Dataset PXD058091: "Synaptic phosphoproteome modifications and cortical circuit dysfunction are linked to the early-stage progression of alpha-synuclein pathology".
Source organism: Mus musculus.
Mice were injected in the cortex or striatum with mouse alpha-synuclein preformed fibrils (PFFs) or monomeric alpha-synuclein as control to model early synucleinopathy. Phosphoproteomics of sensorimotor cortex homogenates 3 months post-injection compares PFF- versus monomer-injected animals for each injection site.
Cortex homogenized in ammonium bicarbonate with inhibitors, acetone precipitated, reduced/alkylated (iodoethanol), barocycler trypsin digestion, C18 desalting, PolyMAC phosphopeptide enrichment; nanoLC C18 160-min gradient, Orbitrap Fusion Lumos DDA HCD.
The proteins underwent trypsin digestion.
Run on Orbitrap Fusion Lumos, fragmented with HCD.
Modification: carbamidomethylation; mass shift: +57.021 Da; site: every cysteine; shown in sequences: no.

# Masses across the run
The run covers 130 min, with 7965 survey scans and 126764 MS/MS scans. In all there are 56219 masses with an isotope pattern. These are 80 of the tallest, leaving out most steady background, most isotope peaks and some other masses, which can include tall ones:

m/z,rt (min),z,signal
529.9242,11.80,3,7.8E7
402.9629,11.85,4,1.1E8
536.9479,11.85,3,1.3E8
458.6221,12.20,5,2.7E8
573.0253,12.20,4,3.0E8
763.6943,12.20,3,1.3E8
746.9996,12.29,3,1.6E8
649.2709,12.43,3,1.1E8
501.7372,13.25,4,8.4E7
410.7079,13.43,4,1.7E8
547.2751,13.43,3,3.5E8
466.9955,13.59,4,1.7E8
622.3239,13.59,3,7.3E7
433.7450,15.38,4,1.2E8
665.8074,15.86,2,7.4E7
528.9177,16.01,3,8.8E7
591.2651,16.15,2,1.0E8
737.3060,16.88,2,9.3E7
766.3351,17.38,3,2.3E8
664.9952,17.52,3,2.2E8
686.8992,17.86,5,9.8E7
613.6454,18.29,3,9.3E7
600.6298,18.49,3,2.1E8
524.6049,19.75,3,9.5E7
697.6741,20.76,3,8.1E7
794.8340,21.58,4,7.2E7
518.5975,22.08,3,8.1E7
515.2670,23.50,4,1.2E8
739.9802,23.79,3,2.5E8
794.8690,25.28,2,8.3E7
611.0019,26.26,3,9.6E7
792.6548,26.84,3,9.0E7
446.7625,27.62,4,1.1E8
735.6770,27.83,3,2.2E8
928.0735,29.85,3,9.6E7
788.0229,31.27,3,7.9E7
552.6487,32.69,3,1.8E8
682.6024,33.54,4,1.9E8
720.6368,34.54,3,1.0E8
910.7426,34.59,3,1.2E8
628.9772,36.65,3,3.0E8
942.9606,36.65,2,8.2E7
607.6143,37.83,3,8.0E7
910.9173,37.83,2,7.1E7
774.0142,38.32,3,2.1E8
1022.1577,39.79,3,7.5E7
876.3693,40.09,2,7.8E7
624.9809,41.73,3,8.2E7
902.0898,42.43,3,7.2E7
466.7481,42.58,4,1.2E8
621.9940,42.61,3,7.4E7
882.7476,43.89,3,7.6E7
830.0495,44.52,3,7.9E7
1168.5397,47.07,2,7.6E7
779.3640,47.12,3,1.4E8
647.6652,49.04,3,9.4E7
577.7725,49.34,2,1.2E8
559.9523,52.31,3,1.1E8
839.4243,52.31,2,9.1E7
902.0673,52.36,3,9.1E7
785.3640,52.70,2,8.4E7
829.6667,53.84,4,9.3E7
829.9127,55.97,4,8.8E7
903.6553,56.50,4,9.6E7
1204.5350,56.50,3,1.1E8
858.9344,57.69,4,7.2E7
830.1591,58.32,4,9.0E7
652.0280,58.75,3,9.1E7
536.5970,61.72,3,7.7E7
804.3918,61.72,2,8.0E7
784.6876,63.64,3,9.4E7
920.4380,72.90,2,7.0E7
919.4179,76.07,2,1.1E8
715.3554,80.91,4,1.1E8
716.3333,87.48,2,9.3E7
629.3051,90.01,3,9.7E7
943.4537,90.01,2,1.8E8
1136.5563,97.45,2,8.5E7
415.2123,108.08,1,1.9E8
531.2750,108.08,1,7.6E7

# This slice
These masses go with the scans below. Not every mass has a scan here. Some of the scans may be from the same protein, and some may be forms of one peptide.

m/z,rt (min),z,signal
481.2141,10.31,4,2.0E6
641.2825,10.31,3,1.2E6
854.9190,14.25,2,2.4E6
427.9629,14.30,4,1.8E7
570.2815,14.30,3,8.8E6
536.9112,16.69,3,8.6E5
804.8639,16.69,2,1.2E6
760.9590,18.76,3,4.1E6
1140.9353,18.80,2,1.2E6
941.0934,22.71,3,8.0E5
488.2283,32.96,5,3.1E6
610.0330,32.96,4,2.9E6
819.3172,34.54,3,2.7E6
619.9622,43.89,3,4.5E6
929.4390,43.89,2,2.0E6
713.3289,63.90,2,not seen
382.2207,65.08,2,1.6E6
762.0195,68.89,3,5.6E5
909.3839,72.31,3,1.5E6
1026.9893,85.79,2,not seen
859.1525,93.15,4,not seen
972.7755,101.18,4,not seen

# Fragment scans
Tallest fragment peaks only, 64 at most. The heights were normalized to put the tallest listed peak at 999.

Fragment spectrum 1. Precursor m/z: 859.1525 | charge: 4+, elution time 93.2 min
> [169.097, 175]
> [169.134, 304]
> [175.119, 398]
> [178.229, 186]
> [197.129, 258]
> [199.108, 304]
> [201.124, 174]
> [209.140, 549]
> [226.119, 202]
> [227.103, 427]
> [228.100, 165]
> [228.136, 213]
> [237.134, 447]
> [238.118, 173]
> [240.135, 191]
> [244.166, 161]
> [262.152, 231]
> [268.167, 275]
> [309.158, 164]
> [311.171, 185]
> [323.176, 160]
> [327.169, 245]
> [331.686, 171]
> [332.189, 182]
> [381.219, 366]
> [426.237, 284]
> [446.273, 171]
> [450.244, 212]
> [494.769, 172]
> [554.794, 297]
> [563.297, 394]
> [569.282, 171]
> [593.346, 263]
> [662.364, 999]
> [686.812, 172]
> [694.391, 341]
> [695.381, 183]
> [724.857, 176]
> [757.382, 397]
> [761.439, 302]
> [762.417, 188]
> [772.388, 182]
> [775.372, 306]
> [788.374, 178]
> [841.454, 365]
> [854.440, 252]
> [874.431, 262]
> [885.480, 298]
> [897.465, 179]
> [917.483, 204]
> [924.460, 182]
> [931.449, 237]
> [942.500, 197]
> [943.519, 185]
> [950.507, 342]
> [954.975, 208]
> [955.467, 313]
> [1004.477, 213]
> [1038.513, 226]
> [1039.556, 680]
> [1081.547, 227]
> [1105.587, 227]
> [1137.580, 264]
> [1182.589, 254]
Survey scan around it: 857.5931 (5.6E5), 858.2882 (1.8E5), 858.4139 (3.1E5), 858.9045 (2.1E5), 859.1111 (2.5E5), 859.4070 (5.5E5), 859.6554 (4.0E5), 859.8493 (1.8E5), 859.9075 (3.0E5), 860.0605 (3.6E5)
Hits:
  HVPASAVVSSAMNSAPVLGTS[Phospho]PSS[Phospho]PTFTFALSR, probability 25%
  HVPASAVVSSAMNS[Phospho]APVLGTSPSS[Phospho]PTFTFALSR, probability 15%
  HVPASAVVS[Phospho]SAMNSAPVLGTSPSS[Phospho]PTFTFALSR, probability 15%
  HVPASAVVSS[Phospho]AMNSAPVLGTSPSS[Phospho]PTFTFALSR, probability 10%
From: Rho GTPase-activating protein 23 (Arhgap23, Q69ZH9), if the peptide is right
Peak labels (first sequence): {"175.119": "y1", "262.152": "y2", "446.273": "y4", "593.346": "y5", "694.391": "y6", "841.454": "y7", "942.500": "y8", "1039.556": "y9", "237.134": "b2", "563.297": "b6", "662.364": "b7", "331.686": "b7 2+", "761.439": "b8", "381.219": "b8 2+", "1137.580": "b12", "569.282": "b12 2+", "554.794": "y10-H3PO4 2+", "686.812": "y12-H2O 2+", "917.483": "b10-H2O", "494.769": "b11-H2O 2+", "209.140": "a2", "169.097": "int(PA)", "169.134": "int(VP-CO)", "197.129": "int(VP)", "199.108": "int(PT)", "201.124": "int(LS)", "268.167": "int(VPA)", "327.169": "int(PASA)", "426.237": "int(PASAV)"}

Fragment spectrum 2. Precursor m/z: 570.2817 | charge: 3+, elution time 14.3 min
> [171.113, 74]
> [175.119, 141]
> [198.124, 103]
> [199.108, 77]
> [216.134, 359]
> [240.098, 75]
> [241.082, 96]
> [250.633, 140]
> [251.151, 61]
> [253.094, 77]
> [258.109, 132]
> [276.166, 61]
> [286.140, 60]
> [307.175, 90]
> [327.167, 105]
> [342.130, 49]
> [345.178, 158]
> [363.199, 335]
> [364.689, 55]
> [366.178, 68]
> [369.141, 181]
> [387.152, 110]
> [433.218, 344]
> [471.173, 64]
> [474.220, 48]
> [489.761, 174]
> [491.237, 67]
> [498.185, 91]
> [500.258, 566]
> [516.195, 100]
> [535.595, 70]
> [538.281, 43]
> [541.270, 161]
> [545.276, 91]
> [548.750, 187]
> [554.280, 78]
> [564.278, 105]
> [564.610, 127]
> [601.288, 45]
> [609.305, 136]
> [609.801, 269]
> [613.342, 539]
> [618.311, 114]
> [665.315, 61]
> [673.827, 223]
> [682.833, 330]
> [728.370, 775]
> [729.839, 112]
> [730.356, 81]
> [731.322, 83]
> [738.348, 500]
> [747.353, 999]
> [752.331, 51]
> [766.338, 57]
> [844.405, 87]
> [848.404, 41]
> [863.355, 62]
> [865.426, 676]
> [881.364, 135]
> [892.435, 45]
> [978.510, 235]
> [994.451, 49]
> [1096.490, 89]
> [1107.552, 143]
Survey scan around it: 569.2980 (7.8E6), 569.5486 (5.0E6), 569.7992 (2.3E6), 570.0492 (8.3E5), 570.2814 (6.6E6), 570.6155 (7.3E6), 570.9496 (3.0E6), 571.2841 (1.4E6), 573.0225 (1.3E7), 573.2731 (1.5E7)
Hits:
  SKEEQELHDIHSTR, probability 99%
From: Neuronal membrane glycoprotein M6-a (Gpm6a, P35802)
Peak labels: {"175.119": "y1", "276.166": "y2", "363.199": "y3", "500.258": "y4", "250.633": "y4 2+", "613.342": "y5", "307.175": "y5 2+", "728.370": "y6", "364.689": "y6 2+", "865.426": "y7", "433.218": "y7 2+", "978.510": "y8", "489.761": "y8 2+", "1107.552": "y9", "554.280": "y9 2+", "618.311": "y10 2+", "682.833": "y11 2+", "747.353": "y12 2+", "541.270": "y13 3+", "216.134": "b2", "345.178": "b3", "474.220": "b4", "731.322": "b6", "844.405": "b7", "491.237": "b8 2+", "1096.490": "b9", "548.750": "b9 2+", "673.827": "b11 2+", "848.404": "y7-NH3", "545.276": "y9-H2O 2+", "609.305": "y10-H2O 2+", "609.801": "y10-NH3 2+", "738.348": "y12-H2O 2+", "198.124": "b2-H2O", "199.108": "b2-NH3", "327.167": "b3-H2O", "665.315": "b11-NH3 2+", "564.278": "parent-H2O 3+", "564.610": "parent-NH3 3+", "240.098": "int(EQ-H2O)", "251.151": "int(LH)", "253.094": "int(HD)", "258.109": "int(EQ)", "366.178": "int(LHD)", "369.141": "int(EEQ-H2O)", "387.152": "int(EEQ)", "516.195": "int(EEQE)"}

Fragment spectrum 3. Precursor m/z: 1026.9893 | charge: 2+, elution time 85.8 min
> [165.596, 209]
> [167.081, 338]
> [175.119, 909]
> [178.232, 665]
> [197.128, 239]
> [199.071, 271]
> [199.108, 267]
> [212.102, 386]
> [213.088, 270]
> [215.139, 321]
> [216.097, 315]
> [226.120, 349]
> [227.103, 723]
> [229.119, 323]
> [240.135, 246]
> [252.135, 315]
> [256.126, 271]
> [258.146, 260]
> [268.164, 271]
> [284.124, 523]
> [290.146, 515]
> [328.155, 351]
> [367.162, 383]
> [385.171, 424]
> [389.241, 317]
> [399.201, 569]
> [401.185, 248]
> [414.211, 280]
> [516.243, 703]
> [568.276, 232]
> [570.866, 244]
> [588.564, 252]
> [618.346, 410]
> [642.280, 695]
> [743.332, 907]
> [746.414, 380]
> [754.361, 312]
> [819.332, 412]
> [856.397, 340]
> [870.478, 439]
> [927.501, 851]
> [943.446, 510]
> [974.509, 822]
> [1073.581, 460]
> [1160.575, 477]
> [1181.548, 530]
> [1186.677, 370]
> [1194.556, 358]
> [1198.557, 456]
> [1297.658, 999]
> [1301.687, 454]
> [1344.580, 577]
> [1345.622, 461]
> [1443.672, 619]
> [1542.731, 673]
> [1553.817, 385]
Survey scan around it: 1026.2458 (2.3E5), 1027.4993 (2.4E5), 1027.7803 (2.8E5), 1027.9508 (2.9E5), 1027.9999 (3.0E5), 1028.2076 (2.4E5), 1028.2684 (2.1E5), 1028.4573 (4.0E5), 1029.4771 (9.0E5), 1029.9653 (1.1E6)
Hits:
  GPETSS[Phospho]LDLVDIQTQLEK, probability 50%
  GPETS[Phospho]SLDLVDIQTQLEK, probability 40%
From: PEX5-related protein (Pex5l, D3YYH0)
Peak labels (first sequence): {"389.241": "y3", "618.346": "y5", "746.414": "y6", "974.509": "y8", "1073.581": "y9", "1186.677": "y10", "1301.687": "y11", "284.124": "b3", "385.171": "b4", "258.146": "y2-H2O", "367.162": "b4-H2O", "256.126": "a3"}

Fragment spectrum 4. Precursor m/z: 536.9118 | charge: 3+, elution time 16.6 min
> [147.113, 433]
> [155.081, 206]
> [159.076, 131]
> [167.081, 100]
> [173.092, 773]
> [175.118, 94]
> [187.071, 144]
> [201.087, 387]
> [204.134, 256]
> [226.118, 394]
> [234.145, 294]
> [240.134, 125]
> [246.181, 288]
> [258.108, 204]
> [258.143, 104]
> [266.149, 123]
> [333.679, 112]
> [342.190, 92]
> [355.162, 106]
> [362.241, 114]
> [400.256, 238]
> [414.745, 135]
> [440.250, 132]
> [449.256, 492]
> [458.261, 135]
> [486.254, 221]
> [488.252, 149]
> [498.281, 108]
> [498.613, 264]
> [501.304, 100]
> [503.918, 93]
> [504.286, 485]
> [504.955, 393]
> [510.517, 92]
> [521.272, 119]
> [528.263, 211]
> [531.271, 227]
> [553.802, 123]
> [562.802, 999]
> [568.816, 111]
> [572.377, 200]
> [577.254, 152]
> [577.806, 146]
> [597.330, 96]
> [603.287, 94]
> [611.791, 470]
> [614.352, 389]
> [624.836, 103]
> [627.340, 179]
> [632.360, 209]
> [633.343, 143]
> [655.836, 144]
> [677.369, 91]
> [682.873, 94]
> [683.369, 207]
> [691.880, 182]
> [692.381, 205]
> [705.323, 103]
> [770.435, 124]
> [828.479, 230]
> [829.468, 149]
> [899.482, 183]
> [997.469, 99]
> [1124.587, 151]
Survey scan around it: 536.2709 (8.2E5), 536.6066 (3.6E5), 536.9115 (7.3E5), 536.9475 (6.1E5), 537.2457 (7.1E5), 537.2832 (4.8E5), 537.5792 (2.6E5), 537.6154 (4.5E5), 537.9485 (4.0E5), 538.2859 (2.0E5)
Hits:
  AEGEPQEES[Phospho]PLKSK, probability 99%
From: Bcl-2-associated transcription factor 1 (Bclaf1, Q8K019)
Peak labels: {"147.113": "y1", "234.145": "y2", "362.241": "y3", "572.377": "y5", "997.469": "y8", "611.791": "y10 2+", "201.087": "b2", "258.108": "b3", "770.435": "y7-H3PO4", "899.482": "y8-H3PO4", "1124.587": "y10-H3PO4", "562.802": "y10-H3PO4 2+", "655.836": "y12-H3PO4 2+", "173.092": "a2", "355.162": "int(EPQ)"}

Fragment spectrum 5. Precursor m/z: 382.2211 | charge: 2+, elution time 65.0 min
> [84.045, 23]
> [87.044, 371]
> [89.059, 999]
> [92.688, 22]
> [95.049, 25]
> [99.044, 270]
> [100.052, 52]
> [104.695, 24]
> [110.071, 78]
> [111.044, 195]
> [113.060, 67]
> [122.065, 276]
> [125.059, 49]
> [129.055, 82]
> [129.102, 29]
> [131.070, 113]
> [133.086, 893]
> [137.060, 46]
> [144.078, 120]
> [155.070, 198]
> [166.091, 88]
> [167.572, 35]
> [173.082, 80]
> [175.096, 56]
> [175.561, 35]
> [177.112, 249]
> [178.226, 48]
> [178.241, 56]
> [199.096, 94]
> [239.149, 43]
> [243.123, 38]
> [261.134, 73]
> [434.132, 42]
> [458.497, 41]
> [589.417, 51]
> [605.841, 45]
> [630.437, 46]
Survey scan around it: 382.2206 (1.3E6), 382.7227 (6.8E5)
Hits: no reliable match

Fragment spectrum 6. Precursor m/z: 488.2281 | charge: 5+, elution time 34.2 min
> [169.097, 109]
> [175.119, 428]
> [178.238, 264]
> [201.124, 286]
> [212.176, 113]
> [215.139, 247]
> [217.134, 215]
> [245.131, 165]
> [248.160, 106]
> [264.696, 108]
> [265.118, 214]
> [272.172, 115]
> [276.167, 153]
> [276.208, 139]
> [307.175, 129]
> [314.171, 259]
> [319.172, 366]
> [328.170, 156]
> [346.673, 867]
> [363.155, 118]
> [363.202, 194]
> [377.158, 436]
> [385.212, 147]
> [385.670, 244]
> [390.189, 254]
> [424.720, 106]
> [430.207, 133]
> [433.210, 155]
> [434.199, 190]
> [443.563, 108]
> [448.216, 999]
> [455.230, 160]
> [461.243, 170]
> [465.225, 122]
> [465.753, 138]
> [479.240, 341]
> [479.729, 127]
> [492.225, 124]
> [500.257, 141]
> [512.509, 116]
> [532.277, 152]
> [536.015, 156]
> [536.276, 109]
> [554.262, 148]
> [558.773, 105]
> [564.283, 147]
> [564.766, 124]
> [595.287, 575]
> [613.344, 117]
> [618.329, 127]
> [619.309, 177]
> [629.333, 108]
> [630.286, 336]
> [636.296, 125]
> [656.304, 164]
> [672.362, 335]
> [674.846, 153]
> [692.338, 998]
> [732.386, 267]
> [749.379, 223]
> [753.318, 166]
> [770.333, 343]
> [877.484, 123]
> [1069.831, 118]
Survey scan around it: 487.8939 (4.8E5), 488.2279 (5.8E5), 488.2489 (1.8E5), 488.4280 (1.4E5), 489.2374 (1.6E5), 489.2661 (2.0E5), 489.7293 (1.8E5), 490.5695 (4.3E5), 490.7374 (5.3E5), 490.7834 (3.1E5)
Against scan 2, this peptide measures about 728.28 Da heavier. The peaks in common include scan 2's y1, y2, y3, y4, y5 and y5 2+.
Hits:
  YEDIKS[Phospho]KEEQELHDIHSTR, probability 70%
  Y[Phospho]EDIKSKEEQELHDIHSTR, probability 20%
From: Neuronal membrane glycoprotein M6-a (Gpm6a, P35802)
Peak labels (first sequence): {"175.119": "y1", "276.167": "y2", "363.202": "y3", "500.257": "y4", "613.344": "y5", "307.175": "y5 2+", "265.118": "a2"}

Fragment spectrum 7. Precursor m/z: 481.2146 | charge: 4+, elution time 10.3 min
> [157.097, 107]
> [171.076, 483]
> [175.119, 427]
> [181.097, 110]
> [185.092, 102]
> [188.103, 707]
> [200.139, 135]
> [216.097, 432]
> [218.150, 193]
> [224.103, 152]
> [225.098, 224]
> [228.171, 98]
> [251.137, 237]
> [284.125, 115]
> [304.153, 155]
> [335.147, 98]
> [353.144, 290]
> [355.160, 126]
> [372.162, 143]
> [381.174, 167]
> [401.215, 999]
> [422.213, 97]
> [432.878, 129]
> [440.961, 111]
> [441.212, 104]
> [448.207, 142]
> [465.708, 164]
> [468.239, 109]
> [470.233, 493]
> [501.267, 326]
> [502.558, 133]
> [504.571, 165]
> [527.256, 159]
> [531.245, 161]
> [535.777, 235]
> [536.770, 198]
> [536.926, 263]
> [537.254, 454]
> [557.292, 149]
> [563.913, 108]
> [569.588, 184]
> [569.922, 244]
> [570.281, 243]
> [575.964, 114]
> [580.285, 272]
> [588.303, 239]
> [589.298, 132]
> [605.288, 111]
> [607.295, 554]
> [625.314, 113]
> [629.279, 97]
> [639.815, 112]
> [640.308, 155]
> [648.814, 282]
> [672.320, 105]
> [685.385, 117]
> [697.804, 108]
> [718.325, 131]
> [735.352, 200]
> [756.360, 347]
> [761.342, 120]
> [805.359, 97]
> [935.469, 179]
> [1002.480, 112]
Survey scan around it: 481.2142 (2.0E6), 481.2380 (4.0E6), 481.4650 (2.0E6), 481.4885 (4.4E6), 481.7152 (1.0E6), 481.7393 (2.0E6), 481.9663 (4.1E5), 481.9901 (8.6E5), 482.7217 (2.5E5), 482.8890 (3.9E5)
Hits:
  NTPSQHSHSIQHS[Phospho]PER, probability 99%
From: Bcl-2-associated transcription factor 1 (Bclaf1, Q8K019)
Peak labels: {"175.119": "y1", "401.215": "y3", "353.144": "y5 2+", "629.279": "y10 2+", "697.804": "y11 2+", "805.359": "y13 2+", "569.588": "y14 3+", "216.097": "b2", "470.233": "y4-H3PO4", "607.295": "y5-H3PO4", "304.153": "y5-H3PO4 2+", "735.352": "y6-H3PO4", "935.469": "y8-H3PO4", "468.239": "y8-H3PO4 2+", "536.770": "y9-H3PO4 2+", "580.285": "y10-H3PO4 2+", "648.814": "y11-H3PO4 2+", "756.360": "y13-H3PO4 2+", "188.103": "a2", "157.097": "int(PS-CO)", "185.092": "int(PS)", "225.098": "int(HS)", "569.922": "y14 3+ M+1"}

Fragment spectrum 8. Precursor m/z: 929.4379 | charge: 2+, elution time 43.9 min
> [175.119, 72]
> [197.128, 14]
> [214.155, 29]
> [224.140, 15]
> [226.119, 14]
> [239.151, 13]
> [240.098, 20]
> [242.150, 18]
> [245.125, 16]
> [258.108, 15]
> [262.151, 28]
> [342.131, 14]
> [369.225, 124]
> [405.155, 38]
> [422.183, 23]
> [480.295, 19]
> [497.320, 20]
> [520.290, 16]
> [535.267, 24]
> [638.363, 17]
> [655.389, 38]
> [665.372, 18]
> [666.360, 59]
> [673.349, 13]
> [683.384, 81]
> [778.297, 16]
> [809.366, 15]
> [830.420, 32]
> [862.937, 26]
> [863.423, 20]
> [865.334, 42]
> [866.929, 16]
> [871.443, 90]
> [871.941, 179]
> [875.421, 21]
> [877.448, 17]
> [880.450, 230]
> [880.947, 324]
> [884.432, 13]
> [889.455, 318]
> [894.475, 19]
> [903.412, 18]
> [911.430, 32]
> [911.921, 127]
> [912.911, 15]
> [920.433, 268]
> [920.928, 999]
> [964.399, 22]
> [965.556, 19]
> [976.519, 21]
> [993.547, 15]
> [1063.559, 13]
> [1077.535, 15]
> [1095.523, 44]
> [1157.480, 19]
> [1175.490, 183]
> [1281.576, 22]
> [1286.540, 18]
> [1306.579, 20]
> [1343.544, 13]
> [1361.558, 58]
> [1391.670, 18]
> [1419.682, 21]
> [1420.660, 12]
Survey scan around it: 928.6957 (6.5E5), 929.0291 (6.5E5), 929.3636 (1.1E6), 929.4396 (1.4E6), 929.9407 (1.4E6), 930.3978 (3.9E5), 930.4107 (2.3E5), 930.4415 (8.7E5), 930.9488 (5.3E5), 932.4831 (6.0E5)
Hits:
  QLVRGEPNVSY[Phospho]ICSR, probability 99%
From: Glycogen synthase kinase-3 beta (Gsk3b, Q9WV60) (or a close relative)
Peak labels: {"175.119": "y1", "262.151": "y2", "422.183": "y3", "535.267": "y4", "778.297": "y5", "865.334": "y6", "964.399": "y7", "1175.490": "y9", "1361.558": "y11", "242.150": "b2", "497.320": "b4", "683.384": "b6", "894.475": "b8", "993.547": "b9", "245.125": "y2-NH3", "405.155": "y3-NH3", "1157.480": "y9-H2O", "1343.544": "y11-H2O", "224.140": "b2-H2O", "480.295": "b4-NH3", "665.372": "b6-H2O", "666.360": "b6-NH3", "877.448": "b8-NH3", "976.519": "b9-NH3", "1063.559": "b10-NH3", "1306.579": "b11-NH3", "1419.682": "b12-NH3", "214.155": "a2", "655.389": "a6", "965.556": "a9", "880.450": "parent-H3PO4 2+", "920.433": "parent-H2O 2+", "920.928": "parent-NH3 2+", "880.947": "parent-H3PO4 2+ M+1"}

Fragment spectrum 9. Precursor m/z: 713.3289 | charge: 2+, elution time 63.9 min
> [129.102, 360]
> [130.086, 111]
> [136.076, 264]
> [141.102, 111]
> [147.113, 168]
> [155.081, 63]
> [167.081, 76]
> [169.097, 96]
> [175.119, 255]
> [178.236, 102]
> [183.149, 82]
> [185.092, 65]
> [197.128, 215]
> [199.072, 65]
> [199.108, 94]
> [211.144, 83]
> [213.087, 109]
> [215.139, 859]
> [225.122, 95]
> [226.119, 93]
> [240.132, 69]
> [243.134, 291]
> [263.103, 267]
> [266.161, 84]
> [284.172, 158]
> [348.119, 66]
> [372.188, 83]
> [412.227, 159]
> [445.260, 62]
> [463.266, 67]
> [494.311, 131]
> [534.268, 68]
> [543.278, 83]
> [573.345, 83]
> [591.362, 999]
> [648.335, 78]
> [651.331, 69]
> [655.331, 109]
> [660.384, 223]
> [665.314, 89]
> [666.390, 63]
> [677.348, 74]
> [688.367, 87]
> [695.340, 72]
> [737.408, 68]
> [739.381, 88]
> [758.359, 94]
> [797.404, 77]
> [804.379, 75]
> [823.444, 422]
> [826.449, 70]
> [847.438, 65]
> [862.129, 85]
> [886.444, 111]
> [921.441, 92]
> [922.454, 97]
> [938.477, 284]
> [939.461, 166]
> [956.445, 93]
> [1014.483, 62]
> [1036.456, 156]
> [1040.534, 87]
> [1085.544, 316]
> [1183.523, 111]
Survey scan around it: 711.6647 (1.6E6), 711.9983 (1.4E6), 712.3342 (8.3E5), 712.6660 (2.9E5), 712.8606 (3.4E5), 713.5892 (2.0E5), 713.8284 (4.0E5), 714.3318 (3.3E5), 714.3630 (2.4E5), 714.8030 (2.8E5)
Hits:
  ELFDYS[Phospho]PPLHK, probability 99%
From: Bcl-2-associated transcription factor 1 (Bclaf1, Q8K019)
Peak labels: {"147.113": "y1", "284.172": "y2", "494.311": "y4", "591.362": "y5", "758.359": "y6", "1036.456": "y8", "1183.523": "y9", "243.134": "b2", "129.102": "y1-H2O", "130.086": "y1-NH3", "266.161": "y2-H2O", "660.384": "y6-H3PO4", "823.444": "y7-H3PO4", "412.227": "y7-H3PO4 2+", "938.477": "y8-H3PO4", "1085.544": "y9-H3PO4", "543.278": "y9-H3PO4 2+", "225.122": "b2-H2O", "372.188": "b3-H2O", "215.139": "a2", "183.149": "int(PL-CO)", "211.144": "int(PL)", "263.103": "int(FD)", "445.260": "int(PPLH)", "136.076": "immonium Y"}

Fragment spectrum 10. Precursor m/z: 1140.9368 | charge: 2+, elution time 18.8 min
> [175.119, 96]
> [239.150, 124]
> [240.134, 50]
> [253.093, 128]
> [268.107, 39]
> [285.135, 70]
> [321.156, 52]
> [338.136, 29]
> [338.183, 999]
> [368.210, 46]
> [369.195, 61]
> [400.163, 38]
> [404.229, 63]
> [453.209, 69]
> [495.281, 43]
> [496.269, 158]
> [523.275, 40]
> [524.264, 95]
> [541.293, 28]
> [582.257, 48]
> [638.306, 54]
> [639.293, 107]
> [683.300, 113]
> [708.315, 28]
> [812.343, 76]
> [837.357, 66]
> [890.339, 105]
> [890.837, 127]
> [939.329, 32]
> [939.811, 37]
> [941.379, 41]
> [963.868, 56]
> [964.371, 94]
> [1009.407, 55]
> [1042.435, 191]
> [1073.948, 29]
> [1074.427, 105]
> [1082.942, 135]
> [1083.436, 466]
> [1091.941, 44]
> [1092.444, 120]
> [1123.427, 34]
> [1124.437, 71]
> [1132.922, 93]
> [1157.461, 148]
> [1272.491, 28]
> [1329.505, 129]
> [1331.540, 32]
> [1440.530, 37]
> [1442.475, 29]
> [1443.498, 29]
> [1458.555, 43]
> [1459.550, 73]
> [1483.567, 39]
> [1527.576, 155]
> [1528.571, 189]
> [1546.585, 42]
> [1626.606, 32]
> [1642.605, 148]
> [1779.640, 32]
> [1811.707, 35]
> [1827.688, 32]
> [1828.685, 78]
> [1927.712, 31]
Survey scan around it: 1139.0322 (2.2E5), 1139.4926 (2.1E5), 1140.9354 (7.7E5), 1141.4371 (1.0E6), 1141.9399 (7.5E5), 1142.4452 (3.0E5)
Hits:
  QKFHDS[Phospho]EGDDTEETEDYR, probability 99%
From: Bcl-2-associated transcription factor 1 (Bclaf1, Q8K019)
Peak labels: {"175.119": "y1", "338.183": "y2", "453.209": "y3", "582.257": "y4", "683.300": "y5", "812.343": "y6", "941.379": "y7", "1042.435": "y8", "1157.461": "y9", "1272.491": "y10", "1329.505": "y11", "1458.555": "y12", "939.329": "y15 2+", "404.229": "b3", "541.293": "b4", "321.156": "y2-NH3", "1440.530": "y12-H2O", "1527.576": "y13-H3PO4", "1642.605": "y14-H3PO4", "1779.640": "y15-H3PO4", "890.339": "y15-H3PO4 2+", "963.868": "y16-H3PO4 2+", "239.150": "b2-H2O", "240.134": "b2-NH3", "523.275": "b4-H2O", "524.264": "b4-NH3", "638.306": "b5-H2O", "639.293": "b5-NH3", "1091.941": "parent-H3PO4 2+", "253.093": "int(HD)", "285.135": "int(FH)", "400.163": "int(FHD)", "890.837": "y15-H3PO4 2+ M+1", "964.371": "y16-H3PO4 2+ M+1", "1459.550": "y12 M+1", "1528.571": "y13-H3PO4 M+1"}

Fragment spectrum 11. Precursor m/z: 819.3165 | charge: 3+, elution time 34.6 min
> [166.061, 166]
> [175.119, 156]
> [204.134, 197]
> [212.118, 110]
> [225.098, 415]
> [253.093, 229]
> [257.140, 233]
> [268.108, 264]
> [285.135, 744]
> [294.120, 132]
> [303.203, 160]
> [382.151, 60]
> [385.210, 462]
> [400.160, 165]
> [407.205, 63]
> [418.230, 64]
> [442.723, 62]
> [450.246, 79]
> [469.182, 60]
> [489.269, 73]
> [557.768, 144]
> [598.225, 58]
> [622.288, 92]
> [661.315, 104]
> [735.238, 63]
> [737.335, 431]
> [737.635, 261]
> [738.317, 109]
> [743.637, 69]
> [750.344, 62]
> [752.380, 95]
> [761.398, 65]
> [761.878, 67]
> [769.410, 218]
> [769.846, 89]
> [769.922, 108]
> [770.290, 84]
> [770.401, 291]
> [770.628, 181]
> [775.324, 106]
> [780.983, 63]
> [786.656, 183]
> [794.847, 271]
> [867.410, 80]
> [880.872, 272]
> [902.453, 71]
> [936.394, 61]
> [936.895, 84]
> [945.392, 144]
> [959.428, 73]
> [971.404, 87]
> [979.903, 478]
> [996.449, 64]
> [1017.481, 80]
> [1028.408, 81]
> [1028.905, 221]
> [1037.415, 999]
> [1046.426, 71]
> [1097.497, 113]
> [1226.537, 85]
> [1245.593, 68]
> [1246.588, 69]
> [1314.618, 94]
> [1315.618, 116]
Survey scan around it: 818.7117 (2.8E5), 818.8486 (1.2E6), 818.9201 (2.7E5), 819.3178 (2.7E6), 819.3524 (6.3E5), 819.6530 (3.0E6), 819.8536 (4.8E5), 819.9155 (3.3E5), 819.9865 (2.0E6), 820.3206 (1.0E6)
Hits:
  FHDS[Phospho]EGDDTEETEDYRQFR, probability 99%
From: Bcl-2-associated transcription factor 1 (Bclaf1, Q8K019)
Peak labels: {"175.119": "y1", "450.246": "y3", "769.410": "y5", "385.210": "y5 2+", "442.723": "y6 2+", "557.768": "y8 2+", "622.288": "y9 2+", "737.335": "y11 2+", "794.847": "y12 2+", "880.872": "y14 2+", "945.392": "y15 2+", "770.290": "y18 3+", "285.135": "b2", "400.160": "b3", "752.380": "y5-NH3", "867.410": "y6-NH3", "996.449": "y7-NH3", "1097.497": "y8-NH3", "1226.537": "y9-NH3", "936.394": "y15-H2O 2+", "979.903": "y16-H3PO4 2+", "1037.415": "y17-H3PO4 2+", "382.151": "b3-H2O", "469.182": "b4-H3PO4", "598.225": "b5-H3PO4", "257.140": "a2", "786.656": "parent-H3PO4 3+", "225.098": "int(HD-CO)", "253.093": "int(HD)", "770.628": "y18 3+ M+1", "936.895": "y15-H2O 2+ M+1"}

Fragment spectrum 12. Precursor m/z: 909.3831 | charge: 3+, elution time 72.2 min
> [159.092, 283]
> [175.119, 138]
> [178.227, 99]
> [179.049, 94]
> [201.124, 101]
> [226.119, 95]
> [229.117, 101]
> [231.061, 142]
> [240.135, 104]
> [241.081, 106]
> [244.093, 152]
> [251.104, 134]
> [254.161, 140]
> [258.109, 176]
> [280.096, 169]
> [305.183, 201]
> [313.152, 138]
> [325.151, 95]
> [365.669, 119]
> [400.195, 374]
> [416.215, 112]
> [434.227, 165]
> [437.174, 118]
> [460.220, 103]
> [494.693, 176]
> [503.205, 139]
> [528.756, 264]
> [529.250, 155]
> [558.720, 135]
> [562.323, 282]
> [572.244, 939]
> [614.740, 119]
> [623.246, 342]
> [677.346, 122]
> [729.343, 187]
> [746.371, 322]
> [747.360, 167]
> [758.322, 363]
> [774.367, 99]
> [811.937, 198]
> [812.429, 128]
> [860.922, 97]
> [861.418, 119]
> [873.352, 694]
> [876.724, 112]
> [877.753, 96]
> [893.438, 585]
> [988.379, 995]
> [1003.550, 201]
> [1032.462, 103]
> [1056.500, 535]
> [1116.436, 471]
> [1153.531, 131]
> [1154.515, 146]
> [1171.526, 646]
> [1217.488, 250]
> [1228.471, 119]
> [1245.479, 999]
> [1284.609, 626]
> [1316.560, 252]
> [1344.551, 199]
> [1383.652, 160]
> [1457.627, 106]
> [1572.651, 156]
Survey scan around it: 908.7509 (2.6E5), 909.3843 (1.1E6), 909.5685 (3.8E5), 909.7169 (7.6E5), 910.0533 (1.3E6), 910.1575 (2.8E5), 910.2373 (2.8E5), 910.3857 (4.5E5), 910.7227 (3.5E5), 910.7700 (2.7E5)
Hits:
  GRADGDWDDQEVLDYFS[Phospho]DKESAK, probability 99%
From: Bcl-2-associated transcription factor 1 (Bclaf1, Q8K019)
Peak labels: {"305.183": "y3", "434.227": "y4", "562.323": "y5", "677.346": "y6", "400.195": "b4", "572.244": "b6", "758.322": "b7", "873.352": "b8", "437.174": "b8 2+", "988.379": "b9", "494.693": "b9 2+", "1116.436": "b10", "558.720": "b10 2+", "1245.479": "b11", "623.246": "b11 2+", "1344.551": "b12", "1457.627": "b13", "1572.651": "b14", "201.124": "y2-NH3", "416.215": "y4-H2O", "746.371": "y7-H3PO4", "893.438": "y8-H3PO4", "1056.500": "y9-H3PO4", "528.756": "y9-H3PO4 2+", "1171.526": "y10-H3PO4", "1284.609": "y11-H3PO4", "614.740": "b11-NH3 2+", "1217.488": "a11", "1316.560": "a12", "876.724": "parent-H3PO4 3+", "229.117": "int(EV)", "231.061": "int(DD)", "244.093": "int(DQ)", "258.109": "int(QE)", "159.092": "immonium W"}

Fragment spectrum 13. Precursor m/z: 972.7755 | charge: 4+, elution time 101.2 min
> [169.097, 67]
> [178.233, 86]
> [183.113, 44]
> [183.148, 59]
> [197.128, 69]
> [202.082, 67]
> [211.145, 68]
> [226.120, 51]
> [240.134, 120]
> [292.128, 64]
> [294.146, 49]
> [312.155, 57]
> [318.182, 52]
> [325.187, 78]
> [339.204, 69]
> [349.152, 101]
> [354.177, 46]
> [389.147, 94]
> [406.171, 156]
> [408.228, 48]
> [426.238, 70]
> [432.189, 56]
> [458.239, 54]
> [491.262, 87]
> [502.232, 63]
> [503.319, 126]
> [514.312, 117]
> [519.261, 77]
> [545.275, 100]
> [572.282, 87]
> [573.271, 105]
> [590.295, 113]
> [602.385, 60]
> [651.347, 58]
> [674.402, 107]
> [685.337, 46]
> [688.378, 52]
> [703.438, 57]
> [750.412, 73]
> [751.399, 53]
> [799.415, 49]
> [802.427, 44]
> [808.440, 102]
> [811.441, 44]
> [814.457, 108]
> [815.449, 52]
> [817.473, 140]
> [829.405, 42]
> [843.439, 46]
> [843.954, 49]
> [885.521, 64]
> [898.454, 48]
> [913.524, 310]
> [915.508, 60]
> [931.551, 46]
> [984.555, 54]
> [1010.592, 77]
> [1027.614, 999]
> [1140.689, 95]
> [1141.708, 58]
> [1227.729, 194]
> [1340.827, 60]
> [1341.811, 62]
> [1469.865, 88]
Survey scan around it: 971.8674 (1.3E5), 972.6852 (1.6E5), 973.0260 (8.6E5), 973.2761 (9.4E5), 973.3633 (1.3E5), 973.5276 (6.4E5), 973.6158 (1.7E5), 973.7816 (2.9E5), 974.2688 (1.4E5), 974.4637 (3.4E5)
Hits:
  NSFGLAPAAPLQVHVPLS[Phospho]PNQTVEISLPLNTVGSVLK, probability 80%
  NSFGLAPAAPLQVHVPLSPNQT[Phospho]VEISLPLNTVGSVLK, probability 5%
From: AP-1 complex subunit beta-1 (Ap1b1, O35643)
Peak labels (first sequence): {"503.319": "y5", "602.385": "y6", "703.438": "y7", "817.473": "y8", "1027.614": "y10", "514.312": "y10 2+", "1140.689": "y11", "1227.729": "y12", "1340.827": "y13", "1469.865": "y14", "202.082": "b2", "349.152": "b3", "406.171": "b4", "519.261": "b5", "590.295": "b6", "829.405": "b9", "913.524": "y9-NH3", "1010.592": "y10-NH3", "389.147": "b4-NH3", "502.232": "b5-NH3", "572.282": "b6-H2O", "573.271": "b6-NH3", "491.262": "a5", "169.097": "int(AP)", "183.148": "int(PL-CO)", "197.128": "int(VP)", "211.145": "int(PL)", "240.134": "int(APA)", "292.128": "int(SFG)", "318.182": "int(FGL)", "325.187": "int(PLN)", "339.204": "int(PLQ)", "674.402": "int(PLQVHV)"}

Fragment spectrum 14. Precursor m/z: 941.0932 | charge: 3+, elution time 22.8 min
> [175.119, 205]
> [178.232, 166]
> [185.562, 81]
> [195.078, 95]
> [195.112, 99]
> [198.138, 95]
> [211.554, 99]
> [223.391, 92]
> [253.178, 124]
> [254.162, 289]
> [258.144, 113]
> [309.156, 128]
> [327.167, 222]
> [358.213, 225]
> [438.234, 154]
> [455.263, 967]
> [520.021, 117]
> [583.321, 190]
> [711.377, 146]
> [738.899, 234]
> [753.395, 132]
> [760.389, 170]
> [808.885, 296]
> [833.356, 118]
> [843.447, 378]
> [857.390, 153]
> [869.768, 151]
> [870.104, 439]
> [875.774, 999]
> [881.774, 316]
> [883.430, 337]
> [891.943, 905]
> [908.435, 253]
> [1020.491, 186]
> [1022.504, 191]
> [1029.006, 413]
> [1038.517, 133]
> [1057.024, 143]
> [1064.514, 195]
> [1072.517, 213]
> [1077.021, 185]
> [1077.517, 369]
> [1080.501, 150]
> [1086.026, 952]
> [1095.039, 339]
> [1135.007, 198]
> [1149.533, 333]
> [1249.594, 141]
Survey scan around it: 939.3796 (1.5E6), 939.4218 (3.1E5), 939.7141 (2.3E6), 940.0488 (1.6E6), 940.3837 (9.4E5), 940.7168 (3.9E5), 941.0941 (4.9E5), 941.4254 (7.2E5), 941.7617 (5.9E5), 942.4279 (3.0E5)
Hits:
  RPNKQEES[Phospho]ES[Phospho]PVDRPLTENPPNK, probability 90%
From: SRSF protein kinase 1 (Srpk1, O70551)
Peak labels: {"358.213": "y3", "455.263": "y4", "583.321": "y10 2+", "738.899": "y13 2+", "254.162": "b2", "753.395": "b6", "438.234": "y4-NH3", "1080.501": "b9-H3PO4", "1135.007": "b19-H3PO4 2+", "908.435": "parent-H3PO4 3+", "309.156": "int(NPP)"}

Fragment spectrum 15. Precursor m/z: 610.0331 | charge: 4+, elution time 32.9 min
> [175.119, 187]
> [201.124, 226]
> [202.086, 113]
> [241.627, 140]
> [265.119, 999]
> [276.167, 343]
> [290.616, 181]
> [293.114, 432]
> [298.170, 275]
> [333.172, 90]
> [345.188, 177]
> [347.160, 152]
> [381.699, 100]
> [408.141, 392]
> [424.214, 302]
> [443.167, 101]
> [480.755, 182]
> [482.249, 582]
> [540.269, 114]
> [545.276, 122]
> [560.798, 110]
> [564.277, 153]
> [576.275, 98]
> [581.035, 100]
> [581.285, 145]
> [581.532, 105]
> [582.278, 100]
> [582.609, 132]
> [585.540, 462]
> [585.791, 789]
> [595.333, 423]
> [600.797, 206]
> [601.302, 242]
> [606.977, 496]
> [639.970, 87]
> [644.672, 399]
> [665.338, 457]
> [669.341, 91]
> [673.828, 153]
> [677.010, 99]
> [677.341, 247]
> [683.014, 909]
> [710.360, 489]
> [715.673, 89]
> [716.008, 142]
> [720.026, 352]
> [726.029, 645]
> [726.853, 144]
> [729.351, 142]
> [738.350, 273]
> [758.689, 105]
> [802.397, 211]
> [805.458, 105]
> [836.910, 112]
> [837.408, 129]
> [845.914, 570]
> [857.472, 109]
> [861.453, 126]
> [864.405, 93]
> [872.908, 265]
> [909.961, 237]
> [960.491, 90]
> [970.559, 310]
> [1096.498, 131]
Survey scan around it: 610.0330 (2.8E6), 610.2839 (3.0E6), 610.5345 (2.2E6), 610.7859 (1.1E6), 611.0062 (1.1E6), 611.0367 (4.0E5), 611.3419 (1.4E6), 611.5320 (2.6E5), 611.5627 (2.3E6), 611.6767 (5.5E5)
Hits:
  YEDIKSKEEQELHDIHS[Phospho]TR, probability 95%
From: Neuronal membrane glycoprotein M6-a (Gpm6a, P35802)
Peak labels: {"175.119": "y1", "276.167": "y2", "443.167": "y3", "290.616": "y4 2+", "347.160": "y5 2+", "715.673": "y17 3+", "758.689": "y18 3+", "293.114": "b2", "408.141": "b3", "872.908": "b14 2+", "582.278": "b14 3+", "345.188": "y3-H3PO4", "482.249": "y4-H3PO4", "241.627": "y4-H3PO4 2+", "595.333": "y5-H3PO4", "298.170": "y5-H3PO4 2+", "710.360": "y6-H3PO4", "480.755": "y8-H3PO4 2+", "545.276": "y9-H3PO4 2+", "673.828": "y11-H3PO4 2+", "802.397": "y13-H3PO4 2+", "845.914": "y14-H3PO4 2+", "909.961": "y15-H3PO4 2+", "424.214": "b7-NH3 2+", "738.350": "b12-NH3 2+", "265.119": "a2", "585.540": "parent-H3PO4 4+", "582.609": "b14 3+ M+1", "585.791": "parent-H3PO4 4+ M+1", "716.008": "y17 3+ M+1"}

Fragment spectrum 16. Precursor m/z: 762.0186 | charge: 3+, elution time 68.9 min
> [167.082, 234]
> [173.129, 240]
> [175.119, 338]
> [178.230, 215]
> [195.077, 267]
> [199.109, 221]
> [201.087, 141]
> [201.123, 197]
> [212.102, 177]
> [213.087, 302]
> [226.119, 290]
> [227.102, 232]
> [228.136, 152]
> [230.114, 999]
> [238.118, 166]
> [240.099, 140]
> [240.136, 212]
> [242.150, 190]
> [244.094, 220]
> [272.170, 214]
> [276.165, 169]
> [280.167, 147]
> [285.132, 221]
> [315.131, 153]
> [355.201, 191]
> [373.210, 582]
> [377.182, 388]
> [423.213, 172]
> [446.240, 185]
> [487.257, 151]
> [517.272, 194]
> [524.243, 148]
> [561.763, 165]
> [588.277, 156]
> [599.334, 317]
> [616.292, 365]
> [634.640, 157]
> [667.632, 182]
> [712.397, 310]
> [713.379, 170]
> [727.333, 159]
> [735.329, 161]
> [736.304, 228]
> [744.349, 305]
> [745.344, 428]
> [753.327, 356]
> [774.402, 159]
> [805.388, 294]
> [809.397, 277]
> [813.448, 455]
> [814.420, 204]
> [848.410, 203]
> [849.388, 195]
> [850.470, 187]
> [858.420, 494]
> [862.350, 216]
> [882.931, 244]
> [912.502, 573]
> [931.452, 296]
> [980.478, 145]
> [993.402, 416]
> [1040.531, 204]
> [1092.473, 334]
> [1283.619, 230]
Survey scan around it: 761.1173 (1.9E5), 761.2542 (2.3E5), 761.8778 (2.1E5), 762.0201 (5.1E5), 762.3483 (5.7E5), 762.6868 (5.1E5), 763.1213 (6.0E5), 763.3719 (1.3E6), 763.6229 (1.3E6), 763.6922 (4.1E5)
Hits:
  TQFLSPTQNES[Phospho]LLEENPEK, probability 95%
From: AP-3 complex subunit beta-2 (Ap3b2, Q9JME5)
Peak labels: {"373.210": "y3", "487.257": "y4", "616.292": "y5", "745.344": "y6", "858.420": "y7", "230.114": "b2", "377.182": "b3", "355.201": "y3-H2O", "727.333": "y6-H2O", "1040.531": "y9-H3PO4", "1283.619": "y11-H3PO4", "805.388": "y14-H3PO4 2+", "212.102": "b2-H2O", "213.087": "b2-NH3"}
Probable co-eluting peptide: QFYDQALQQAVMDDDANNAK (3+), giving y4 446.240, y5 517.272, b6 753.327, y8 862.350, y9 993.402

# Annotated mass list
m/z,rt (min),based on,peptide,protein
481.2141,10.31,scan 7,NTPSQHSHSIQHS[Phospho]PER,Bclaf1
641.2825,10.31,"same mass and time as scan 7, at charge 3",NTPSQHSHSIQHS[Phospho]PER,Bclaf1
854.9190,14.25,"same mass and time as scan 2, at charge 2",SKEEQELHDIHSTR,Gpm6a
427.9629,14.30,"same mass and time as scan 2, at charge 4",SKEEQELHDIHSTR,Gpm6a
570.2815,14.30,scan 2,SKEEQELHDIHSTR,Gpm6a
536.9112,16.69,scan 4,AEGEPQEES[Phospho]PLKSK,Bclaf1
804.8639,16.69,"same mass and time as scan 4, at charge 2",AEGEPQEES[Phospho]PLKSK,Bclaf1
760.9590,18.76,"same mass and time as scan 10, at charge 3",QKFHDS[Phospho]EGDDTEETEDYR,Bclaf1
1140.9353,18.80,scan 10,QKFHDS[Phospho]EGDDTEETEDYR,Bclaf1
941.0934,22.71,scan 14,RPNKQEES[Phospho]ES[Phospho]PVDRPLTENPPNK,Srpk1
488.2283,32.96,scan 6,YEDIKS[Phospho]KEEQELHDIHSTR (site uncertain),Gpm6a
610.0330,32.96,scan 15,YEDIKSKEEQELHDIHS[Phospho]TR,Gpm6a
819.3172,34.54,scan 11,FHDS[Phospho]EGDDTEETEDYRQFR,Bclaf1
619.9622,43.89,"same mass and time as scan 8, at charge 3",QLVRGEPNVSY[Phospho]ICSR,Gsk3b (or a close relative)
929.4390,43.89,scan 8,QLVRGEPNVSY[Phospho]ICSR,Gsk3b (or a close relative)
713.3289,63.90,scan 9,ELFDYS[Phospho]PPLHK,Bclaf1
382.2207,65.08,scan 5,no label,-
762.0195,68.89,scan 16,TQFLSPTQNES[Phospho]LLEENPEK,Ap3b2
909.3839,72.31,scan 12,GRADGDWDDQEVLDYFS[Phospho]DKESAK,Bclaf1
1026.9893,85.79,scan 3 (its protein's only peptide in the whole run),GPETSS[Phospho]LDLVDIQTQLEK (site uncertain),Pex5l (rests on one peptide)
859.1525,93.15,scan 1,HVPASAVVSSAMNSAPVLGTS[Phospho]PSS[Phospho]PTFTFALSR (only a guess),"Arhgap23, if the peptide is right"
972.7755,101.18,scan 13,NSFGLAPAAPLQVHVPLS[Phospho]PNQTVEISLPLNTVGSVLK (site uncertain),Ap1b1

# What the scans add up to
- Scans 2, 6 and 15: 2 peptides of Neuronal membrane glycoprotein M6-a (Gpm6a, P35802). These scans cover residues 251-269 of its 278 residues.
- Scans 4, 7, 9, 10, 11 and 12: 6 peptides of Bcl-2-associated transcription factor 1 (Bclaf1, Q8K019). These scans cover residues 169-182, 255-270, 367-410 and 505-515 of its 919 residues.